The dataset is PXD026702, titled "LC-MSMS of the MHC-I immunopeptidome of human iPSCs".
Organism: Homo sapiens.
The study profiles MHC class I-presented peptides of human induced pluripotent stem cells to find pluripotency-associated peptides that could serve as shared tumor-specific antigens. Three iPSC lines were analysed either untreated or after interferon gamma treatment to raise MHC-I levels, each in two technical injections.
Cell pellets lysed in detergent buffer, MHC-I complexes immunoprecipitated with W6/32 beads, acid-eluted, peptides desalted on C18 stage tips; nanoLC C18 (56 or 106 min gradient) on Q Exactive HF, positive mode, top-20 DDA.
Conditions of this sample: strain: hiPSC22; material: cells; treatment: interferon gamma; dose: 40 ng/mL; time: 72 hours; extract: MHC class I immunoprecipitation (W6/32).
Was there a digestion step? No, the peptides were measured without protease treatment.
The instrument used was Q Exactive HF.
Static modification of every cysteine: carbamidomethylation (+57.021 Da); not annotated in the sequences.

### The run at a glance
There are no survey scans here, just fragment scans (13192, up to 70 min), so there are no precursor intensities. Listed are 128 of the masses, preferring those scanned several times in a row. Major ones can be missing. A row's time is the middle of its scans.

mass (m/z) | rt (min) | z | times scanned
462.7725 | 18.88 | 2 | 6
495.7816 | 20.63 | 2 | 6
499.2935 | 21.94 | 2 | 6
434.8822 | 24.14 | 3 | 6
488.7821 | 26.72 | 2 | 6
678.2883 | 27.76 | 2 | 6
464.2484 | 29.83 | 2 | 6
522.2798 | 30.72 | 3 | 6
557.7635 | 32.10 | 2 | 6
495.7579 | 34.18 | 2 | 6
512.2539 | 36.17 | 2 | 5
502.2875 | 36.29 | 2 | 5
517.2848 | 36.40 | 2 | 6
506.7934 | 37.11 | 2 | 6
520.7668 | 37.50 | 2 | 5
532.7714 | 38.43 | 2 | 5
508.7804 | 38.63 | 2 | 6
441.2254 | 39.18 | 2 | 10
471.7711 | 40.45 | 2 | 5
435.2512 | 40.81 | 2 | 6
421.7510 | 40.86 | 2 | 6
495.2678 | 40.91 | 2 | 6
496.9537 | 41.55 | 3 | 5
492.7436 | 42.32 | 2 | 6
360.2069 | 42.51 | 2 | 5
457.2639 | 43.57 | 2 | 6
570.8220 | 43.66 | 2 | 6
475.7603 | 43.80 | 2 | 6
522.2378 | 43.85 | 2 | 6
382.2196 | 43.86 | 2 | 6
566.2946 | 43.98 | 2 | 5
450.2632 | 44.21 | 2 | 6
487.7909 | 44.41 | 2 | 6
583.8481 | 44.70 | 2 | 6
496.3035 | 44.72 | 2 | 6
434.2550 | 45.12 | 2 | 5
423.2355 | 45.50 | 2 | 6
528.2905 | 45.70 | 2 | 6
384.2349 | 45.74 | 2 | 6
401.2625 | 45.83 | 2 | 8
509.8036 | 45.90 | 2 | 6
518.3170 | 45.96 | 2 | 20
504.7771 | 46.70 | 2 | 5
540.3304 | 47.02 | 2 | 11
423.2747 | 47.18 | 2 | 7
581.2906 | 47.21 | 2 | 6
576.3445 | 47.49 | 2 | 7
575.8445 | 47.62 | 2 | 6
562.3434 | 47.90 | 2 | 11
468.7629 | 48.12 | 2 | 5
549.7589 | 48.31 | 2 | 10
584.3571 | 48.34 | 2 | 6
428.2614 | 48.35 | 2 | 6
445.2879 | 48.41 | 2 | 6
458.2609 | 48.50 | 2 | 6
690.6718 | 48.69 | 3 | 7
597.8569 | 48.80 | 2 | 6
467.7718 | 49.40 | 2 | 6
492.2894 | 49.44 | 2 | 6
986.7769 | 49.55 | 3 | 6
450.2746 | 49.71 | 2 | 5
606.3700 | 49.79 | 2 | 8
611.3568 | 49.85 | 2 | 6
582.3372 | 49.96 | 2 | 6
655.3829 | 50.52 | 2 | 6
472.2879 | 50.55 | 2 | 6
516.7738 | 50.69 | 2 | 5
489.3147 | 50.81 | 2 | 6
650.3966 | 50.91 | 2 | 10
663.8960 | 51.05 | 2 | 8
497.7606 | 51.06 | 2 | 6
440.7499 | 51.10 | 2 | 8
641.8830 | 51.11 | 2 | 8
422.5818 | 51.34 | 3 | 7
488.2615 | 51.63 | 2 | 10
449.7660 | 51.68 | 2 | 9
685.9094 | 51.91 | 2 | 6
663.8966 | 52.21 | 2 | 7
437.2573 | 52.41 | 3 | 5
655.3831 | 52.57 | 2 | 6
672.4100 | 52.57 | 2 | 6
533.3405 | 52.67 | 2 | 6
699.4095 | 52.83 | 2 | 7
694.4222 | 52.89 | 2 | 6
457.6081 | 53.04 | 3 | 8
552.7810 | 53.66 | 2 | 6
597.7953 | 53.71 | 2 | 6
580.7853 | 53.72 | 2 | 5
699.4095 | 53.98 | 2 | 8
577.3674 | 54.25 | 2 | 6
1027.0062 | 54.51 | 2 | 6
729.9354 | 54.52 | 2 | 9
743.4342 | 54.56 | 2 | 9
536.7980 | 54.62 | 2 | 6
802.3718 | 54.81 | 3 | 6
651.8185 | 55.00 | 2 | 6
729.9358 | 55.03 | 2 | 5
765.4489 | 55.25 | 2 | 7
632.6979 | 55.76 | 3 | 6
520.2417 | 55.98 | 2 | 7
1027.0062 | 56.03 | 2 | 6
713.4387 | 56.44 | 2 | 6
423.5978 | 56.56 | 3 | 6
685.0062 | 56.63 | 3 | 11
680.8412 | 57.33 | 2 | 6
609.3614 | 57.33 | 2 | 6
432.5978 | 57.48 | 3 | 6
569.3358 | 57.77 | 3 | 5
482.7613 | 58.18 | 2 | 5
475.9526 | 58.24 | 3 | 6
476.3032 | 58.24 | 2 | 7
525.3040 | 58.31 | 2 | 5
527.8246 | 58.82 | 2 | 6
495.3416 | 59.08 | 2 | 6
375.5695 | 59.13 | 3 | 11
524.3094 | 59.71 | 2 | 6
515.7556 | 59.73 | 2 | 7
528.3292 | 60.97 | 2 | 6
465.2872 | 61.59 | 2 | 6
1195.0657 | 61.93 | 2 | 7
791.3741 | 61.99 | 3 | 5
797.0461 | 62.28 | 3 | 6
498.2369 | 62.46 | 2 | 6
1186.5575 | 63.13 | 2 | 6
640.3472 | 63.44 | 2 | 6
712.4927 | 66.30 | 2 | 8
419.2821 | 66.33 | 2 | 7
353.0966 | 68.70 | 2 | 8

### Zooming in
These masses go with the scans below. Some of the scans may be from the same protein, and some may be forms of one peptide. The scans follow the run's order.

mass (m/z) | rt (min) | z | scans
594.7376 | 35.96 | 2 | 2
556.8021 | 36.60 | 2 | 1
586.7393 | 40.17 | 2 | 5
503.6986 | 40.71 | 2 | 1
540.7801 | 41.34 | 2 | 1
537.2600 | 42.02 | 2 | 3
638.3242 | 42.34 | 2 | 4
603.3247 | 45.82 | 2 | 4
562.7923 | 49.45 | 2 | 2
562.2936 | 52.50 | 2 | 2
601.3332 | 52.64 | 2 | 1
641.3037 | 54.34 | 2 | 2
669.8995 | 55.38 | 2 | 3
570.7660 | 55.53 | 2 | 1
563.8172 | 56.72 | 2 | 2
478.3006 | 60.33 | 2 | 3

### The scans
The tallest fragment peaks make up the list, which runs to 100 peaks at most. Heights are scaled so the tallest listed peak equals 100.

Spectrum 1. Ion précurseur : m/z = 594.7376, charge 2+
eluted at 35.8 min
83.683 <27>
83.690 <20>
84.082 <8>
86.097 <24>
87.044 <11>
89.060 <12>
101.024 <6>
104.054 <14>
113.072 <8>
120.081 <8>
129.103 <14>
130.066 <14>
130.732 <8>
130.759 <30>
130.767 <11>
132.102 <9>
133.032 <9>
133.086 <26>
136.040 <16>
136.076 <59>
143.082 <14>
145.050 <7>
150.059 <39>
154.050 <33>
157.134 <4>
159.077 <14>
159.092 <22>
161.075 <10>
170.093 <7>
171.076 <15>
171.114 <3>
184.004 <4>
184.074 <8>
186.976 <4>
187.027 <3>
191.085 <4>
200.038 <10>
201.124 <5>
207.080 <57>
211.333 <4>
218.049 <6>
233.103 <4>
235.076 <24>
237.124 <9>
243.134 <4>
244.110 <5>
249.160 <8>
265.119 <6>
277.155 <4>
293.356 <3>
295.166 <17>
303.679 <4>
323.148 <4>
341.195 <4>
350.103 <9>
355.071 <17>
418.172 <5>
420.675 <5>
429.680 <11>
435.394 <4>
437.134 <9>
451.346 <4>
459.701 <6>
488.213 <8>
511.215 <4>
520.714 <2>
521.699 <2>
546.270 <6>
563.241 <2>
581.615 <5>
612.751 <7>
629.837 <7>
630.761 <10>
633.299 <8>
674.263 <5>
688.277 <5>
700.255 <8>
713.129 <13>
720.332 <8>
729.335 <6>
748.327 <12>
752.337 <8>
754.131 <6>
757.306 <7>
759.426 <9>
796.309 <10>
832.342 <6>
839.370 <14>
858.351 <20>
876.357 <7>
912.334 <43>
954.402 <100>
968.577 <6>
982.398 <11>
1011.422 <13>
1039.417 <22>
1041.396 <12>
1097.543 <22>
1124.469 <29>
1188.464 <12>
Candidate: SM[Oxidation]DSKSSGWGM - confident
Peak labels: imm K-NH3 84.082; imm M 104.054; y1 150.059; imm W 159.092; b2-CH4SO 171.076; y2 207.080; b2 235.076; b3 350.103; internal SSGW 418.172; b4 437.134; y7 752.337; b8 796.309; y8 839.370; y9 954.402; b9 982.398; a10 1011.422; b10 1039.417; p 1188.464

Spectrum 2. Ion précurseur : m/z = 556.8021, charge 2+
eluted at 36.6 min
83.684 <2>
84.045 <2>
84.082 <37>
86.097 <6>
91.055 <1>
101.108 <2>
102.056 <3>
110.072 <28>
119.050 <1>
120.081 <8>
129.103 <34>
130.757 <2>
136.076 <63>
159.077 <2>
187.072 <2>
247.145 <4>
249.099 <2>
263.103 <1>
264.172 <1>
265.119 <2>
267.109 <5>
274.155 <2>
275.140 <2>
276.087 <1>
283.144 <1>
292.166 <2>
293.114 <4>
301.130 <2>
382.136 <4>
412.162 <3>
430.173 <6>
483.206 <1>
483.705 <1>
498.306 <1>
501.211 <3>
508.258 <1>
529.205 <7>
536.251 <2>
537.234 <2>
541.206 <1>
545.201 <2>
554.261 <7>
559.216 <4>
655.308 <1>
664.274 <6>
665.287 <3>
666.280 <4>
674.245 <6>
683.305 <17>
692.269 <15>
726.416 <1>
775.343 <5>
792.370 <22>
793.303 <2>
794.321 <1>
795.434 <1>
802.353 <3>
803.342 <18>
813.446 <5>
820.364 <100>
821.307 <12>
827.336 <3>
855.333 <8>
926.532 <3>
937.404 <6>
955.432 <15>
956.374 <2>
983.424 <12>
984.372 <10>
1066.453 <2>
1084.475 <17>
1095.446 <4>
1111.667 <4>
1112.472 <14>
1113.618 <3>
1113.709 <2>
Candidate: GEISDIHTKL - probable
Peak labels: imm E-H2O 84.045; imm K-NH3 84.082; imm L/I 86.097; imm K 101.108; imm E 102.056; imm H 110.072; a2 159.077; b2 187.072; y4 498.306; y6 726.416; y7-H2O 795.434; y7 813.446; y8 926.532

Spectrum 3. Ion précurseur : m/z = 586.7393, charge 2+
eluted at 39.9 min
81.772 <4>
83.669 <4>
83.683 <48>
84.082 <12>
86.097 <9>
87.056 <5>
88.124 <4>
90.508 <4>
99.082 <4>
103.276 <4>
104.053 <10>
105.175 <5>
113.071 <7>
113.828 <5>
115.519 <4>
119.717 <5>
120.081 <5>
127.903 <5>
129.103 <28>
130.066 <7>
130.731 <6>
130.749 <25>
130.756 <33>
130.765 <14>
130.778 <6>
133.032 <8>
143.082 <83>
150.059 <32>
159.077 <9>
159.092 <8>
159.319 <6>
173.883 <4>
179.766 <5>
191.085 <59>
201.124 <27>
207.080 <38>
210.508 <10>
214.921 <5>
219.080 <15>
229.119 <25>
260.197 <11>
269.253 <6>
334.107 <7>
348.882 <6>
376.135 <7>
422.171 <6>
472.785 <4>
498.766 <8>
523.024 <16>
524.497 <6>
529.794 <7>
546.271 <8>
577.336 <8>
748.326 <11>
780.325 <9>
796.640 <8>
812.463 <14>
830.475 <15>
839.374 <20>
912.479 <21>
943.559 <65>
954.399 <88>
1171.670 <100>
Relative to scan 1, the neutral mass is about 16.00 Da lighter. The peaks in common include that scan's y1, y2, y8 and y9. Moved by the same mass: scan 1's b2 to 219.080, b3 to 334.107, b8 to 780.325.
Candidate: SMDSKSSGWGM - confident
Peak labels: imm K-NH3 84.082; imm M 104.053; y1 150.059; imm W 159.092; a2 191.085; y2 207.080; b2 219.080; b3 334.107; b8 780.325; y8 839.374; y9 954.399

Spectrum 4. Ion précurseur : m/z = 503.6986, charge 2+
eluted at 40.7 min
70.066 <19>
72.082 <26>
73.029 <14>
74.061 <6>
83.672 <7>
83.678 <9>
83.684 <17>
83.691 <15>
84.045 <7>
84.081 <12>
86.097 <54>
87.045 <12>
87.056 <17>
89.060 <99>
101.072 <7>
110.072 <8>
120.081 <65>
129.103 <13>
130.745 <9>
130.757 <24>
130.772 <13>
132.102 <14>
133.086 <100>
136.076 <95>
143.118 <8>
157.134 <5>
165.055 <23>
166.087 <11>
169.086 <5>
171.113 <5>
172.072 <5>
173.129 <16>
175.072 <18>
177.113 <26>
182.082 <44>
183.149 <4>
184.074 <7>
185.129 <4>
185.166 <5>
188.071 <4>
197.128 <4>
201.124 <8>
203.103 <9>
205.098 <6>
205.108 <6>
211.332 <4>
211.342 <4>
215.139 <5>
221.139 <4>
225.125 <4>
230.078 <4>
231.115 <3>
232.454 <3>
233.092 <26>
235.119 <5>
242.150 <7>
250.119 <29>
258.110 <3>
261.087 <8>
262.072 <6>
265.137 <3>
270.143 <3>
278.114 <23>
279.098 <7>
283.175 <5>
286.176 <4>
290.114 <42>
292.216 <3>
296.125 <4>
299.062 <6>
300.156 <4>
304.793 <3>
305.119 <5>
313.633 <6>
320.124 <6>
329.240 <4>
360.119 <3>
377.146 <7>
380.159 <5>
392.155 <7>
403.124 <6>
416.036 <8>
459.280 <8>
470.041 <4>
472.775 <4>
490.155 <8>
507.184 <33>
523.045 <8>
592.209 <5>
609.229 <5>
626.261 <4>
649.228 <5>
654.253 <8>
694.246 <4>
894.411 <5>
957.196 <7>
Candidate: NYNDFGNY - confident
Peak labels: a1 87.056; imm F 120.081; imm Y 136.076; y1 182.082; a2 250.119; b2-NH3 261.087; b2 278.114; y2-NH3 279.098; y2 296.125; internal DFG 320.124; internal NDF 377.146; b3 392.155; b4-NH3 490.155; b4 507.184; a5 626.261; b5 654.253; b6-NH3 694.246

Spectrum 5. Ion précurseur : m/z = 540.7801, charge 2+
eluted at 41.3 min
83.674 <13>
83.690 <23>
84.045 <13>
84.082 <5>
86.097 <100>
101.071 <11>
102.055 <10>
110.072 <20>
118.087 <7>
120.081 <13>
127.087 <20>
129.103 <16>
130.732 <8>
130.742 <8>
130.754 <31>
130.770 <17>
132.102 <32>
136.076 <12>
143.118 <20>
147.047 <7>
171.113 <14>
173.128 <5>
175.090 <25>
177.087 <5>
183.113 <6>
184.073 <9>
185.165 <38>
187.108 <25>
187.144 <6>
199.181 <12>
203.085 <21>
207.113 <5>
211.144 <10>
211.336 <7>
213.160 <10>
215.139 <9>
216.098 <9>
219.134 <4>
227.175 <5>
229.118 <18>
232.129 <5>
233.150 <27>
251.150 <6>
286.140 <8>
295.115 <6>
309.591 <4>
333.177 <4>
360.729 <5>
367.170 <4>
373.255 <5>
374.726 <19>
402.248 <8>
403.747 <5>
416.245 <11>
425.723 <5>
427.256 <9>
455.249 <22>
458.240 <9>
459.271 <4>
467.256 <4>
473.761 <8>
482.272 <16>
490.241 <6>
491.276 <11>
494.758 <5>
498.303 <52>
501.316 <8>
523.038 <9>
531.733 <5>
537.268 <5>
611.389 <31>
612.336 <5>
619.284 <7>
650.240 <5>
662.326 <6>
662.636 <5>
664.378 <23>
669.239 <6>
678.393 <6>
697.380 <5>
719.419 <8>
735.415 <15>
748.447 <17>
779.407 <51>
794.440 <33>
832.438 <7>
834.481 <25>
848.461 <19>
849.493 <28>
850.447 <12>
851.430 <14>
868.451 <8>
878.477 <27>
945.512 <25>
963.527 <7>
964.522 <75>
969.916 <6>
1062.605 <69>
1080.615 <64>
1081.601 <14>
Candidate: AMVDYQRVV - probable
Peak labels: imm Q-NH3 84.045; imm Q 101.071; y1 118.087; imm Y 136.076; a2 175.090; b2 203.085; y3 373.255; y4 501.316; y5 664.378; y6 779.407; y7 878.477

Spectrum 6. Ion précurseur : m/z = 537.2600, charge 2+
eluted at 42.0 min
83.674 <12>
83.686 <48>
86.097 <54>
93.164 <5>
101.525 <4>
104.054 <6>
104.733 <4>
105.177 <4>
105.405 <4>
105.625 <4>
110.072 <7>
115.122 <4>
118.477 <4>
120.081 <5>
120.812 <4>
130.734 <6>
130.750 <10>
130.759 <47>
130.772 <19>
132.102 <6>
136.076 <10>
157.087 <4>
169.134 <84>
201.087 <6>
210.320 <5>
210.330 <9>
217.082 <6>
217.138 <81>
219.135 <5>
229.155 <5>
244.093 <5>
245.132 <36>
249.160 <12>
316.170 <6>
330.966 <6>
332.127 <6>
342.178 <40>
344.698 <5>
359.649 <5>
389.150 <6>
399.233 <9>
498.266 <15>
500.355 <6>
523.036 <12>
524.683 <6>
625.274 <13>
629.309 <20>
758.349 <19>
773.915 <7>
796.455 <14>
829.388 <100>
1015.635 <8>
Candidate: LMAEMGVHSV - confident
Peak labels: imm L/I 86.097; imm M 104.054; imm H 110.072; internal AE 201.087; a2 217.138; b2 245.132; b3 316.170; internal MAE 332.127; y3 342.178; internal AEMG 389.150; y5 498.266; y6 629.309; y7 758.349; y8 829.388

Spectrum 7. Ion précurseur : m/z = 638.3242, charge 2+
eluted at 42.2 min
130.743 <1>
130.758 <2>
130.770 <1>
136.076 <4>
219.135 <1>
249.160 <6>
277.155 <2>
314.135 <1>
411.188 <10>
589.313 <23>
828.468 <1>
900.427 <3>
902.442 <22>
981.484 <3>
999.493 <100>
Candidate: YLPPTDPRMSV - probable
Peak labels: imm Y 136.076; a2 249.160; b2 277.155; internal PTD 314.135; internal PPTD 411.188; y5 589.313; y8 902.442; y9-H2O 981.484; y9 999.493

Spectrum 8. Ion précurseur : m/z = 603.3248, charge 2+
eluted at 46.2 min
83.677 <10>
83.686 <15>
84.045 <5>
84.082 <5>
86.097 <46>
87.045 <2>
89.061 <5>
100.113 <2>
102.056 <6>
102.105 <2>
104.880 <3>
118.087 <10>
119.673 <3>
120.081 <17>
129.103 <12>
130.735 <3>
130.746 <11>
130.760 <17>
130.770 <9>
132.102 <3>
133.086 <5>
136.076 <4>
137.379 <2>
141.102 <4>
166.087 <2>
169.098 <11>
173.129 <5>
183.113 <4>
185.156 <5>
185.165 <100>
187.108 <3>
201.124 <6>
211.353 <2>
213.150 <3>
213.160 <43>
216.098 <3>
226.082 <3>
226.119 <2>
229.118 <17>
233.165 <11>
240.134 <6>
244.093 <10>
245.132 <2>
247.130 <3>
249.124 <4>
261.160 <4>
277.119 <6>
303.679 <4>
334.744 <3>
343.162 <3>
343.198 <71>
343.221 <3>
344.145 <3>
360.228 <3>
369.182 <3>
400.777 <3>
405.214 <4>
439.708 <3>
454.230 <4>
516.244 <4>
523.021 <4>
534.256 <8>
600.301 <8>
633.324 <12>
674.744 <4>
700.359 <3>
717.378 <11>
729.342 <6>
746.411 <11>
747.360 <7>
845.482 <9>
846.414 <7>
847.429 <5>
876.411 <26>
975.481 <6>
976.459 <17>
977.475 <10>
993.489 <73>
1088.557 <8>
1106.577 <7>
Candidate: VLFEKEVNEV - confident
Peak labels: imm E-H2O 84.045; imm K-NH3 84.082; imm L/I 86.097; imm E 102.056; y1 118.087; imm F 120.081; a2 185.165; b2 213.160; internal NE-CO 216.098; internal NE-H2O 226.082; y2-H2O 229.118; internal LF-CO 233.165; internal NE 244.093; y2 247.130; internal FE-CO 249.124; internal LF 261.160; internal FE 277.119; y3-H2O 343.162; y3-NH3 344.145; b3 360.228; internal FEK 405.214; internal FEKE 534.256; y6-NH3 700.359; y6 717.378; b6 746.411; b7 845.482; y7 846.414; y8-H2O 975.481; y8-NH3 976.459; y8 993.489; b9 1088.557; y9 1106.577

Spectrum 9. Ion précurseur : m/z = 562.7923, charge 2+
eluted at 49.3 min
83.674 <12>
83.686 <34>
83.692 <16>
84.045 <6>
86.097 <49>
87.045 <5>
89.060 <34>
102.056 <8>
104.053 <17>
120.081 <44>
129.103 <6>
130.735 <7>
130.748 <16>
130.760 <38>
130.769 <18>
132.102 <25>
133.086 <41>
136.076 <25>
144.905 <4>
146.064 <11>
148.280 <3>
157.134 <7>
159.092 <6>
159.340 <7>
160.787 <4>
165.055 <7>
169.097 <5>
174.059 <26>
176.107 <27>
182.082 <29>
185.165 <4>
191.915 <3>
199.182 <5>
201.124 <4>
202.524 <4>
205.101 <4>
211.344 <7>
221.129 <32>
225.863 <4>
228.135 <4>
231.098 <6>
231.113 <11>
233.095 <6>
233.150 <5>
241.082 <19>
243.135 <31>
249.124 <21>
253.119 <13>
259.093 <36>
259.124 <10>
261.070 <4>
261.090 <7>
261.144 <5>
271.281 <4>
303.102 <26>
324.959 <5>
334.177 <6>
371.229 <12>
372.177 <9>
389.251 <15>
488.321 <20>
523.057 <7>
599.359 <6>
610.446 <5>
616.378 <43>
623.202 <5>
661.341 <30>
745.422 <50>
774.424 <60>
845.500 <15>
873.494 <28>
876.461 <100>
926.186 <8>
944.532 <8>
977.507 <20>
Candidate: FTMEQVRTL - confident
Peak labels: imm E-H2O 84.045; imm L/I 86.097; imm E 102.056; imm M 104.053; imm F 120.081; y1 132.102; a2 221.129; b2-H2O 231.113; y2 233.150; b2 249.124; y3 389.251; y4 488.321; y5 616.378; y6 745.422; y7 876.461; y8 977.507

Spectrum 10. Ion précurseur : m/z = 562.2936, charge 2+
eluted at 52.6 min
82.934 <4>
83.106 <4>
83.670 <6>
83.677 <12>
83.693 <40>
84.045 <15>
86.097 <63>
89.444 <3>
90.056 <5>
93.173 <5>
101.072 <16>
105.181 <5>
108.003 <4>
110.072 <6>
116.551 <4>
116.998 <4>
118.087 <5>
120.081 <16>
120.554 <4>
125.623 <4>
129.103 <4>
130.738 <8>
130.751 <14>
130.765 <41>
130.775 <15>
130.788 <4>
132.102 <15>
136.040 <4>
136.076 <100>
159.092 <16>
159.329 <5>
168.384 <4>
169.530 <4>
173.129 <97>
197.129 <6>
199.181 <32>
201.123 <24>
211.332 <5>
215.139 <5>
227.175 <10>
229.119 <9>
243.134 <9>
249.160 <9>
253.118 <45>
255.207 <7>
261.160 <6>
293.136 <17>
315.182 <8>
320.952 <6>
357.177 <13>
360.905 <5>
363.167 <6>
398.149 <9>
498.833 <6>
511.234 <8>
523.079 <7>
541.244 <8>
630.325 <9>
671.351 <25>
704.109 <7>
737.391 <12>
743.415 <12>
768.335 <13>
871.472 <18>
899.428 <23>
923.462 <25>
Candidate: SIWKDIQYA - confident
Peak labels: imm Q-NH3 84.045; imm L/I 86.097; y1 90.056; imm Q 101.072; imm Y 136.076; imm W 159.092; a2 173.129; b2 201.123; internal DI 229.119; y2 253.118; internal WK 315.182; internal DIQ 357.177; y3-H2O 363.167; b5 630.325; y6 737.391; b6 743.415; b7 871.472; y7 923.462

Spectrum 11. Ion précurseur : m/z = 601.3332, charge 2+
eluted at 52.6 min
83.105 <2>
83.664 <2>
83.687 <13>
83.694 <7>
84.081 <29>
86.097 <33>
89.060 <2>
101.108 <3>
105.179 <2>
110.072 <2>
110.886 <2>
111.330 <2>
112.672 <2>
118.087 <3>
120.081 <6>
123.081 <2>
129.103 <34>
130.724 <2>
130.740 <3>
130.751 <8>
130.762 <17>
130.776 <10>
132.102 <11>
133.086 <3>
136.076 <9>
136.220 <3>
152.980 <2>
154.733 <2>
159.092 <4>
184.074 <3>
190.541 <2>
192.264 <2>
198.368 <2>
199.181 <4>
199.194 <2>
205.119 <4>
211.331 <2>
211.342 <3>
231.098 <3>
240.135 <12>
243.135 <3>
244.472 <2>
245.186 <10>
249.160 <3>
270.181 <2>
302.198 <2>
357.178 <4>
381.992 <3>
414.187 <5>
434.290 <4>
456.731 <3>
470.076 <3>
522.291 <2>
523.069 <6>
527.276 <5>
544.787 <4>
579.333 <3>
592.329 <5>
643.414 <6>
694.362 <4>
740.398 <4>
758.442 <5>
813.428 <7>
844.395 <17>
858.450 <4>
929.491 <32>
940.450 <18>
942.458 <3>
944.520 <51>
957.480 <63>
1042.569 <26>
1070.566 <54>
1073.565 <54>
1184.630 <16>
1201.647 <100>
Candidate: KEWDREILL - confident
Peak labels: imm K-NH3 84.081; imm L/I 86.097; a1 101.108; y1 132.102; imm W 159.092; b2-H2O 240.135; internal EI 243.135; y2 245.186; b6-NH3^2+ 414.187; b8-NH3^2+ 527.276; p-H2O^2+ 592.329; y5 643.414; y6 758.442; b6 844.395; a7 929.491; b7-NH3 940.450; y7 944.520; b7 957.480; a8 1042.569; b8 1070.566; y8 1073.565

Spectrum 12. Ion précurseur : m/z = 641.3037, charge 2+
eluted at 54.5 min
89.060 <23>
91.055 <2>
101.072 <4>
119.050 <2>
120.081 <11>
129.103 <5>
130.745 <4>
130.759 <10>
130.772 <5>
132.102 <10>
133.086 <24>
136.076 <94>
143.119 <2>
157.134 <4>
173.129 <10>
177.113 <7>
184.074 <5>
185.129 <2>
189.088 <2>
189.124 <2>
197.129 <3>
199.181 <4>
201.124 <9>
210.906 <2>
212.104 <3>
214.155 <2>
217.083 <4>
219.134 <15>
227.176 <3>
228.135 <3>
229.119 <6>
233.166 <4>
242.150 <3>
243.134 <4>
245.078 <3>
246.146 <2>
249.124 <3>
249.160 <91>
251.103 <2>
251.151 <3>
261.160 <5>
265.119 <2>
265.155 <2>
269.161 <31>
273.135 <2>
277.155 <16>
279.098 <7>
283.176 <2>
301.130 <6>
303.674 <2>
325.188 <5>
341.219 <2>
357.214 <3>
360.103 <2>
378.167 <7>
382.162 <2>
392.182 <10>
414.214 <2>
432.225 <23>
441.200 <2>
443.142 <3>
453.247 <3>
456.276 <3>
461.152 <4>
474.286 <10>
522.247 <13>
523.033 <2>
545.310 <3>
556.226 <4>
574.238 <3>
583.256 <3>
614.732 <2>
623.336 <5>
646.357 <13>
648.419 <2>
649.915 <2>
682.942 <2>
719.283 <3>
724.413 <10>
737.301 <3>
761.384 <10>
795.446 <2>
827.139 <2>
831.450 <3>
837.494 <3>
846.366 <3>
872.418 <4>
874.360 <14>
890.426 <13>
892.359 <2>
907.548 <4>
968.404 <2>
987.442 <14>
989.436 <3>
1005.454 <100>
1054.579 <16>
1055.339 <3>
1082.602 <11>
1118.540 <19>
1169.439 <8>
Candidate: YLDEDTIYHL - confident
Peak labels: y1 132.102; imm Y 136.076; internal DT-CO 189.088; internal LD-CO 201.124; internal DT 217.083; internal LD 229.119; internal DE 245.078; a2 249.160; y2-H2O 251.151; y2 269.161; internal YH-CO 273.135; b2 277.155; internal YH 301.130; internal DED 360.103; b3 392.182; y3-H2O 414.214; y3 432.225; internal DEDT 461.152; y4 545.310; y5 646.357; b6-H2O 719.283; b6 737.301; y6 761.384; y7-H2O 872.418; y7 890.426; y8-H2O 987.442; y8 1005.454; y9 1118.540

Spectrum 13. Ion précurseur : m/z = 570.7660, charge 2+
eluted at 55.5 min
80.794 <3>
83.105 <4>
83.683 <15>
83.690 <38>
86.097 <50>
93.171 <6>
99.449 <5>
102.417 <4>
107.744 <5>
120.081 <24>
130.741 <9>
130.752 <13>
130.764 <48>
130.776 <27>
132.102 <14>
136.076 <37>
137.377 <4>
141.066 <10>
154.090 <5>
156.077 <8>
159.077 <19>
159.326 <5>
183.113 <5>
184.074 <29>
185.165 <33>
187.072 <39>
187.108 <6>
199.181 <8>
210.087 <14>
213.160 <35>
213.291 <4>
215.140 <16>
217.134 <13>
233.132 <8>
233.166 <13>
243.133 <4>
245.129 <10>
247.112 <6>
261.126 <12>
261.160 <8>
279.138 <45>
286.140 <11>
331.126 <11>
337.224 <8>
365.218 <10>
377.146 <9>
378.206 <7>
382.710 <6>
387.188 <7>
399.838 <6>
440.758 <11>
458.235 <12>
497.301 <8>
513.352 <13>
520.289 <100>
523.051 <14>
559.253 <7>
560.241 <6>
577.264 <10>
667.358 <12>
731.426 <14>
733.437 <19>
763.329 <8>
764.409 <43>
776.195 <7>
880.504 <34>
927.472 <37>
Candidate: GEVTNDFVM[Oxidation]L - confident
Peak labels: imm L/I 86.097; imm F 120.081; y1 132.102; a2 159.077; b2 187.072; y2-CH4SO 215.140; y2-H2O 261.126; y2 279.138; b3 286.140; internal TND 331.126; internal NDF 377.146; y3 378.206; b4 387.188; b7 763.329

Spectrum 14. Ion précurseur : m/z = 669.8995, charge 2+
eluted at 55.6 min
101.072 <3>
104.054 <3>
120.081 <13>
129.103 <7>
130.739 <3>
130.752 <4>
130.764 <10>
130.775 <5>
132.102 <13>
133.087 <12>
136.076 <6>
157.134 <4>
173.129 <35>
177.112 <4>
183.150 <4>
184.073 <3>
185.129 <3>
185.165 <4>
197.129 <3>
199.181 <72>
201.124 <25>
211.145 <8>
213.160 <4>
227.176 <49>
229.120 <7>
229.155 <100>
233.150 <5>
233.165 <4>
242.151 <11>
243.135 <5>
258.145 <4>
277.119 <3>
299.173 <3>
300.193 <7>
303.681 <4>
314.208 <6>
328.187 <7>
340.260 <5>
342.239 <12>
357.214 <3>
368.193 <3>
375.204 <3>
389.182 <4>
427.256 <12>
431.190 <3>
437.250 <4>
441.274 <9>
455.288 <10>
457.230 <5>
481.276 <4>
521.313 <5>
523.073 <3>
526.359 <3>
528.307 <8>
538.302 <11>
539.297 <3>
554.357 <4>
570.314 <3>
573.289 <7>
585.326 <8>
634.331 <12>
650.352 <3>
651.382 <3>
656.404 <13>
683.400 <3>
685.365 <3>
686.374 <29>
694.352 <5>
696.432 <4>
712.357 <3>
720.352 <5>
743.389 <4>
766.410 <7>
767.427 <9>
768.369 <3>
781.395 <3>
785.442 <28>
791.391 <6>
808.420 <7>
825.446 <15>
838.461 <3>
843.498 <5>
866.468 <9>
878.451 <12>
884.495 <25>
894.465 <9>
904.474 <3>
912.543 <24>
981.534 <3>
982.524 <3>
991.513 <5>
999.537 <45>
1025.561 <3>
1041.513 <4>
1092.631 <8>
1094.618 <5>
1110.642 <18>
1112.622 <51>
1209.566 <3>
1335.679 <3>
Candidate: LILDVEKTPTPL - confident
Peak labels: y1 132.102; a2 199.181; internal LD-CO 201.124; y2-H2O 211.145; b2 227.176; internal LD 229.120; y2 229.155; internal EK 258.145; internal LDV 328.187; b3 340.260; internal VEK 357.214; y4 427.256; internal ILDV 441.274; b4 455.288; internal LDVE 457.230; a5 526.359; y5 528.307; b5 554.357; y6 656.404; b6 683.400; y7-H2O 767.427; y7 785.442; b8 912.543; y9-H2O 981.534; y9 999.537; b10-H2O 1092.631; y10-H2O 1094.618; b10 1110.642; y10 1112.622

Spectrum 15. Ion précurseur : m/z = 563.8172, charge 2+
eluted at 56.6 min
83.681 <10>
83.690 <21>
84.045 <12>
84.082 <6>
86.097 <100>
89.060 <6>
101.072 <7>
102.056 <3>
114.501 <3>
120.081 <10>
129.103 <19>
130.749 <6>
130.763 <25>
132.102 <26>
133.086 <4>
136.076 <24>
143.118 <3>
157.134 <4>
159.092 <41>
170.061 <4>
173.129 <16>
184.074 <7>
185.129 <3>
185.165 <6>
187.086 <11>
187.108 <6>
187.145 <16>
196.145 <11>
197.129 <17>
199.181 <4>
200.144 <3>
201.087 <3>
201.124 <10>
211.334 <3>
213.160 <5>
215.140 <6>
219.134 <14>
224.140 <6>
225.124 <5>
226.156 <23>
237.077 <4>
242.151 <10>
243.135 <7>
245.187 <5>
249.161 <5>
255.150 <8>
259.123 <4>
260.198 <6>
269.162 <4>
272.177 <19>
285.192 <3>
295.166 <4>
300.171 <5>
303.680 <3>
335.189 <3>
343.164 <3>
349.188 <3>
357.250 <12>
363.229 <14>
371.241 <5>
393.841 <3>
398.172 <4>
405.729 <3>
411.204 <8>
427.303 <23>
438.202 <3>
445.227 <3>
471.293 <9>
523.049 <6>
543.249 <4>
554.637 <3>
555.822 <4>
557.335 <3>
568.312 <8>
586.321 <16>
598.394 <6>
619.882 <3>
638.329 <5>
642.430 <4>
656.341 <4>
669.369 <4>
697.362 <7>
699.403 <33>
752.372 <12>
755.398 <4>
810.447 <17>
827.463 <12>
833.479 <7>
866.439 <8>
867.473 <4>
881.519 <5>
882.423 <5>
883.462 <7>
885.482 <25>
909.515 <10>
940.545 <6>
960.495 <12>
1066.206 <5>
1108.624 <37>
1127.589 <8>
Candidate: QLWLDNPKI - confident
Peak labels: imm Q-NH3 84.045; imm K-NH3 84.082; imm L/I 86.097; a1 101.072; y1 132.102; imm W 159.092; b2-H2O 224.140; b2-NH3 225.124; b2 242.151; y2 260.198; internal LDN 343.164; y3 357.250; b3-NH3 411.204; y4 471.293; y5-H2O 568.312; y5 586.321; b5-H2O 638.329; b5 656.341; y6 699.403; b6-H2O 752.372; y7-H2O 867.473; y7 885.482

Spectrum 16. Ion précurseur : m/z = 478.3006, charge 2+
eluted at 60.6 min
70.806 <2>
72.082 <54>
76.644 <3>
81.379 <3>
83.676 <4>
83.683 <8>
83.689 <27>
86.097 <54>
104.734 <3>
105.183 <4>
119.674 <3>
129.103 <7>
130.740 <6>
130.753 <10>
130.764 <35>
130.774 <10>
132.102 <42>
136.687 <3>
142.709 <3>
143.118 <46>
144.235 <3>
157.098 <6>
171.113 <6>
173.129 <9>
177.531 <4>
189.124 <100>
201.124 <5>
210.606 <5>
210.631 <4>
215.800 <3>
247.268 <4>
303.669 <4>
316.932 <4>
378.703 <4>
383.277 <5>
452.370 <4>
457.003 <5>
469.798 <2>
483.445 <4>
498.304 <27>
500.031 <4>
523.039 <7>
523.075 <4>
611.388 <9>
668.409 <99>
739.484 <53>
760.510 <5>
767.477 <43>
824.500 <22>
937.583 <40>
Candidate: RLIDLGVGL - confident
Peak labels: imm V 72.082; imm L/I 86.097; internal GV-CO 129.103; y1 132.102; internal GV 157.098; y2-H2O 171.113; y2 189.124; b3 383.277; b4 498.304; b5 611.388; b6 668.409; a7 739.484; b7 767.477; b8 824.500

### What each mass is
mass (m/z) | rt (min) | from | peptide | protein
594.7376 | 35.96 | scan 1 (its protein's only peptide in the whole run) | SM[Oxidation]DSKSSGWGM | TARDBP (rests on one peptide)
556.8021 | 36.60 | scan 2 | GEISDIHTKL | TBK1
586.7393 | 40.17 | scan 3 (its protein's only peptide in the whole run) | SMDSKSSGWGM | TARDBP (rests on one peptide)
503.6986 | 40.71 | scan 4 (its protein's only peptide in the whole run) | NYNDFGNY | HNRNPA2B1 (or a close relative) (rests on one peptide)
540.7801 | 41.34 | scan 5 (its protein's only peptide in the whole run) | AMVDYQRVV | MAT1A (rests on one peptide)
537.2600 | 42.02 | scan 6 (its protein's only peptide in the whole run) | LMAEMGVHSV | UCKL1 (rests on one peptide)
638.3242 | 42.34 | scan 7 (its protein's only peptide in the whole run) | YLPPTDPRMSV | MMP16 (rests on one peptide)
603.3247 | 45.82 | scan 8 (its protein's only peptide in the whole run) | VLFEKEVNEV | NIBAN1 (rests on one peptide)
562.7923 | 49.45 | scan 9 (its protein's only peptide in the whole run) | FTMEQVRTL | VENTX (rests on one peptide)
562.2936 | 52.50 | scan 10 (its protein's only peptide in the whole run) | SIWKDIQYA | SYT6 (rests on one peptide)
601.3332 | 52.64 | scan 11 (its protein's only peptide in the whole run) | KEWDREILL | ARMCX1 (rests on one peptide)
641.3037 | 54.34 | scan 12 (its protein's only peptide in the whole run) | YLDEDTIYHL | MAT2A (rests on one peptide)
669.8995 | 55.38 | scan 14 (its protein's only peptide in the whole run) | LILDVEKTPTPL | VAT1L (rests on one peptide)
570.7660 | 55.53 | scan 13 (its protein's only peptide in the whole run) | GEVTNDFVM[Oxidation]L | RPL3 (rests on one peptide)
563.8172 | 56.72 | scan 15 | QLWLDNPKI | KDM1A
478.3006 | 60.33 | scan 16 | RLIDLGVGL | KDM5B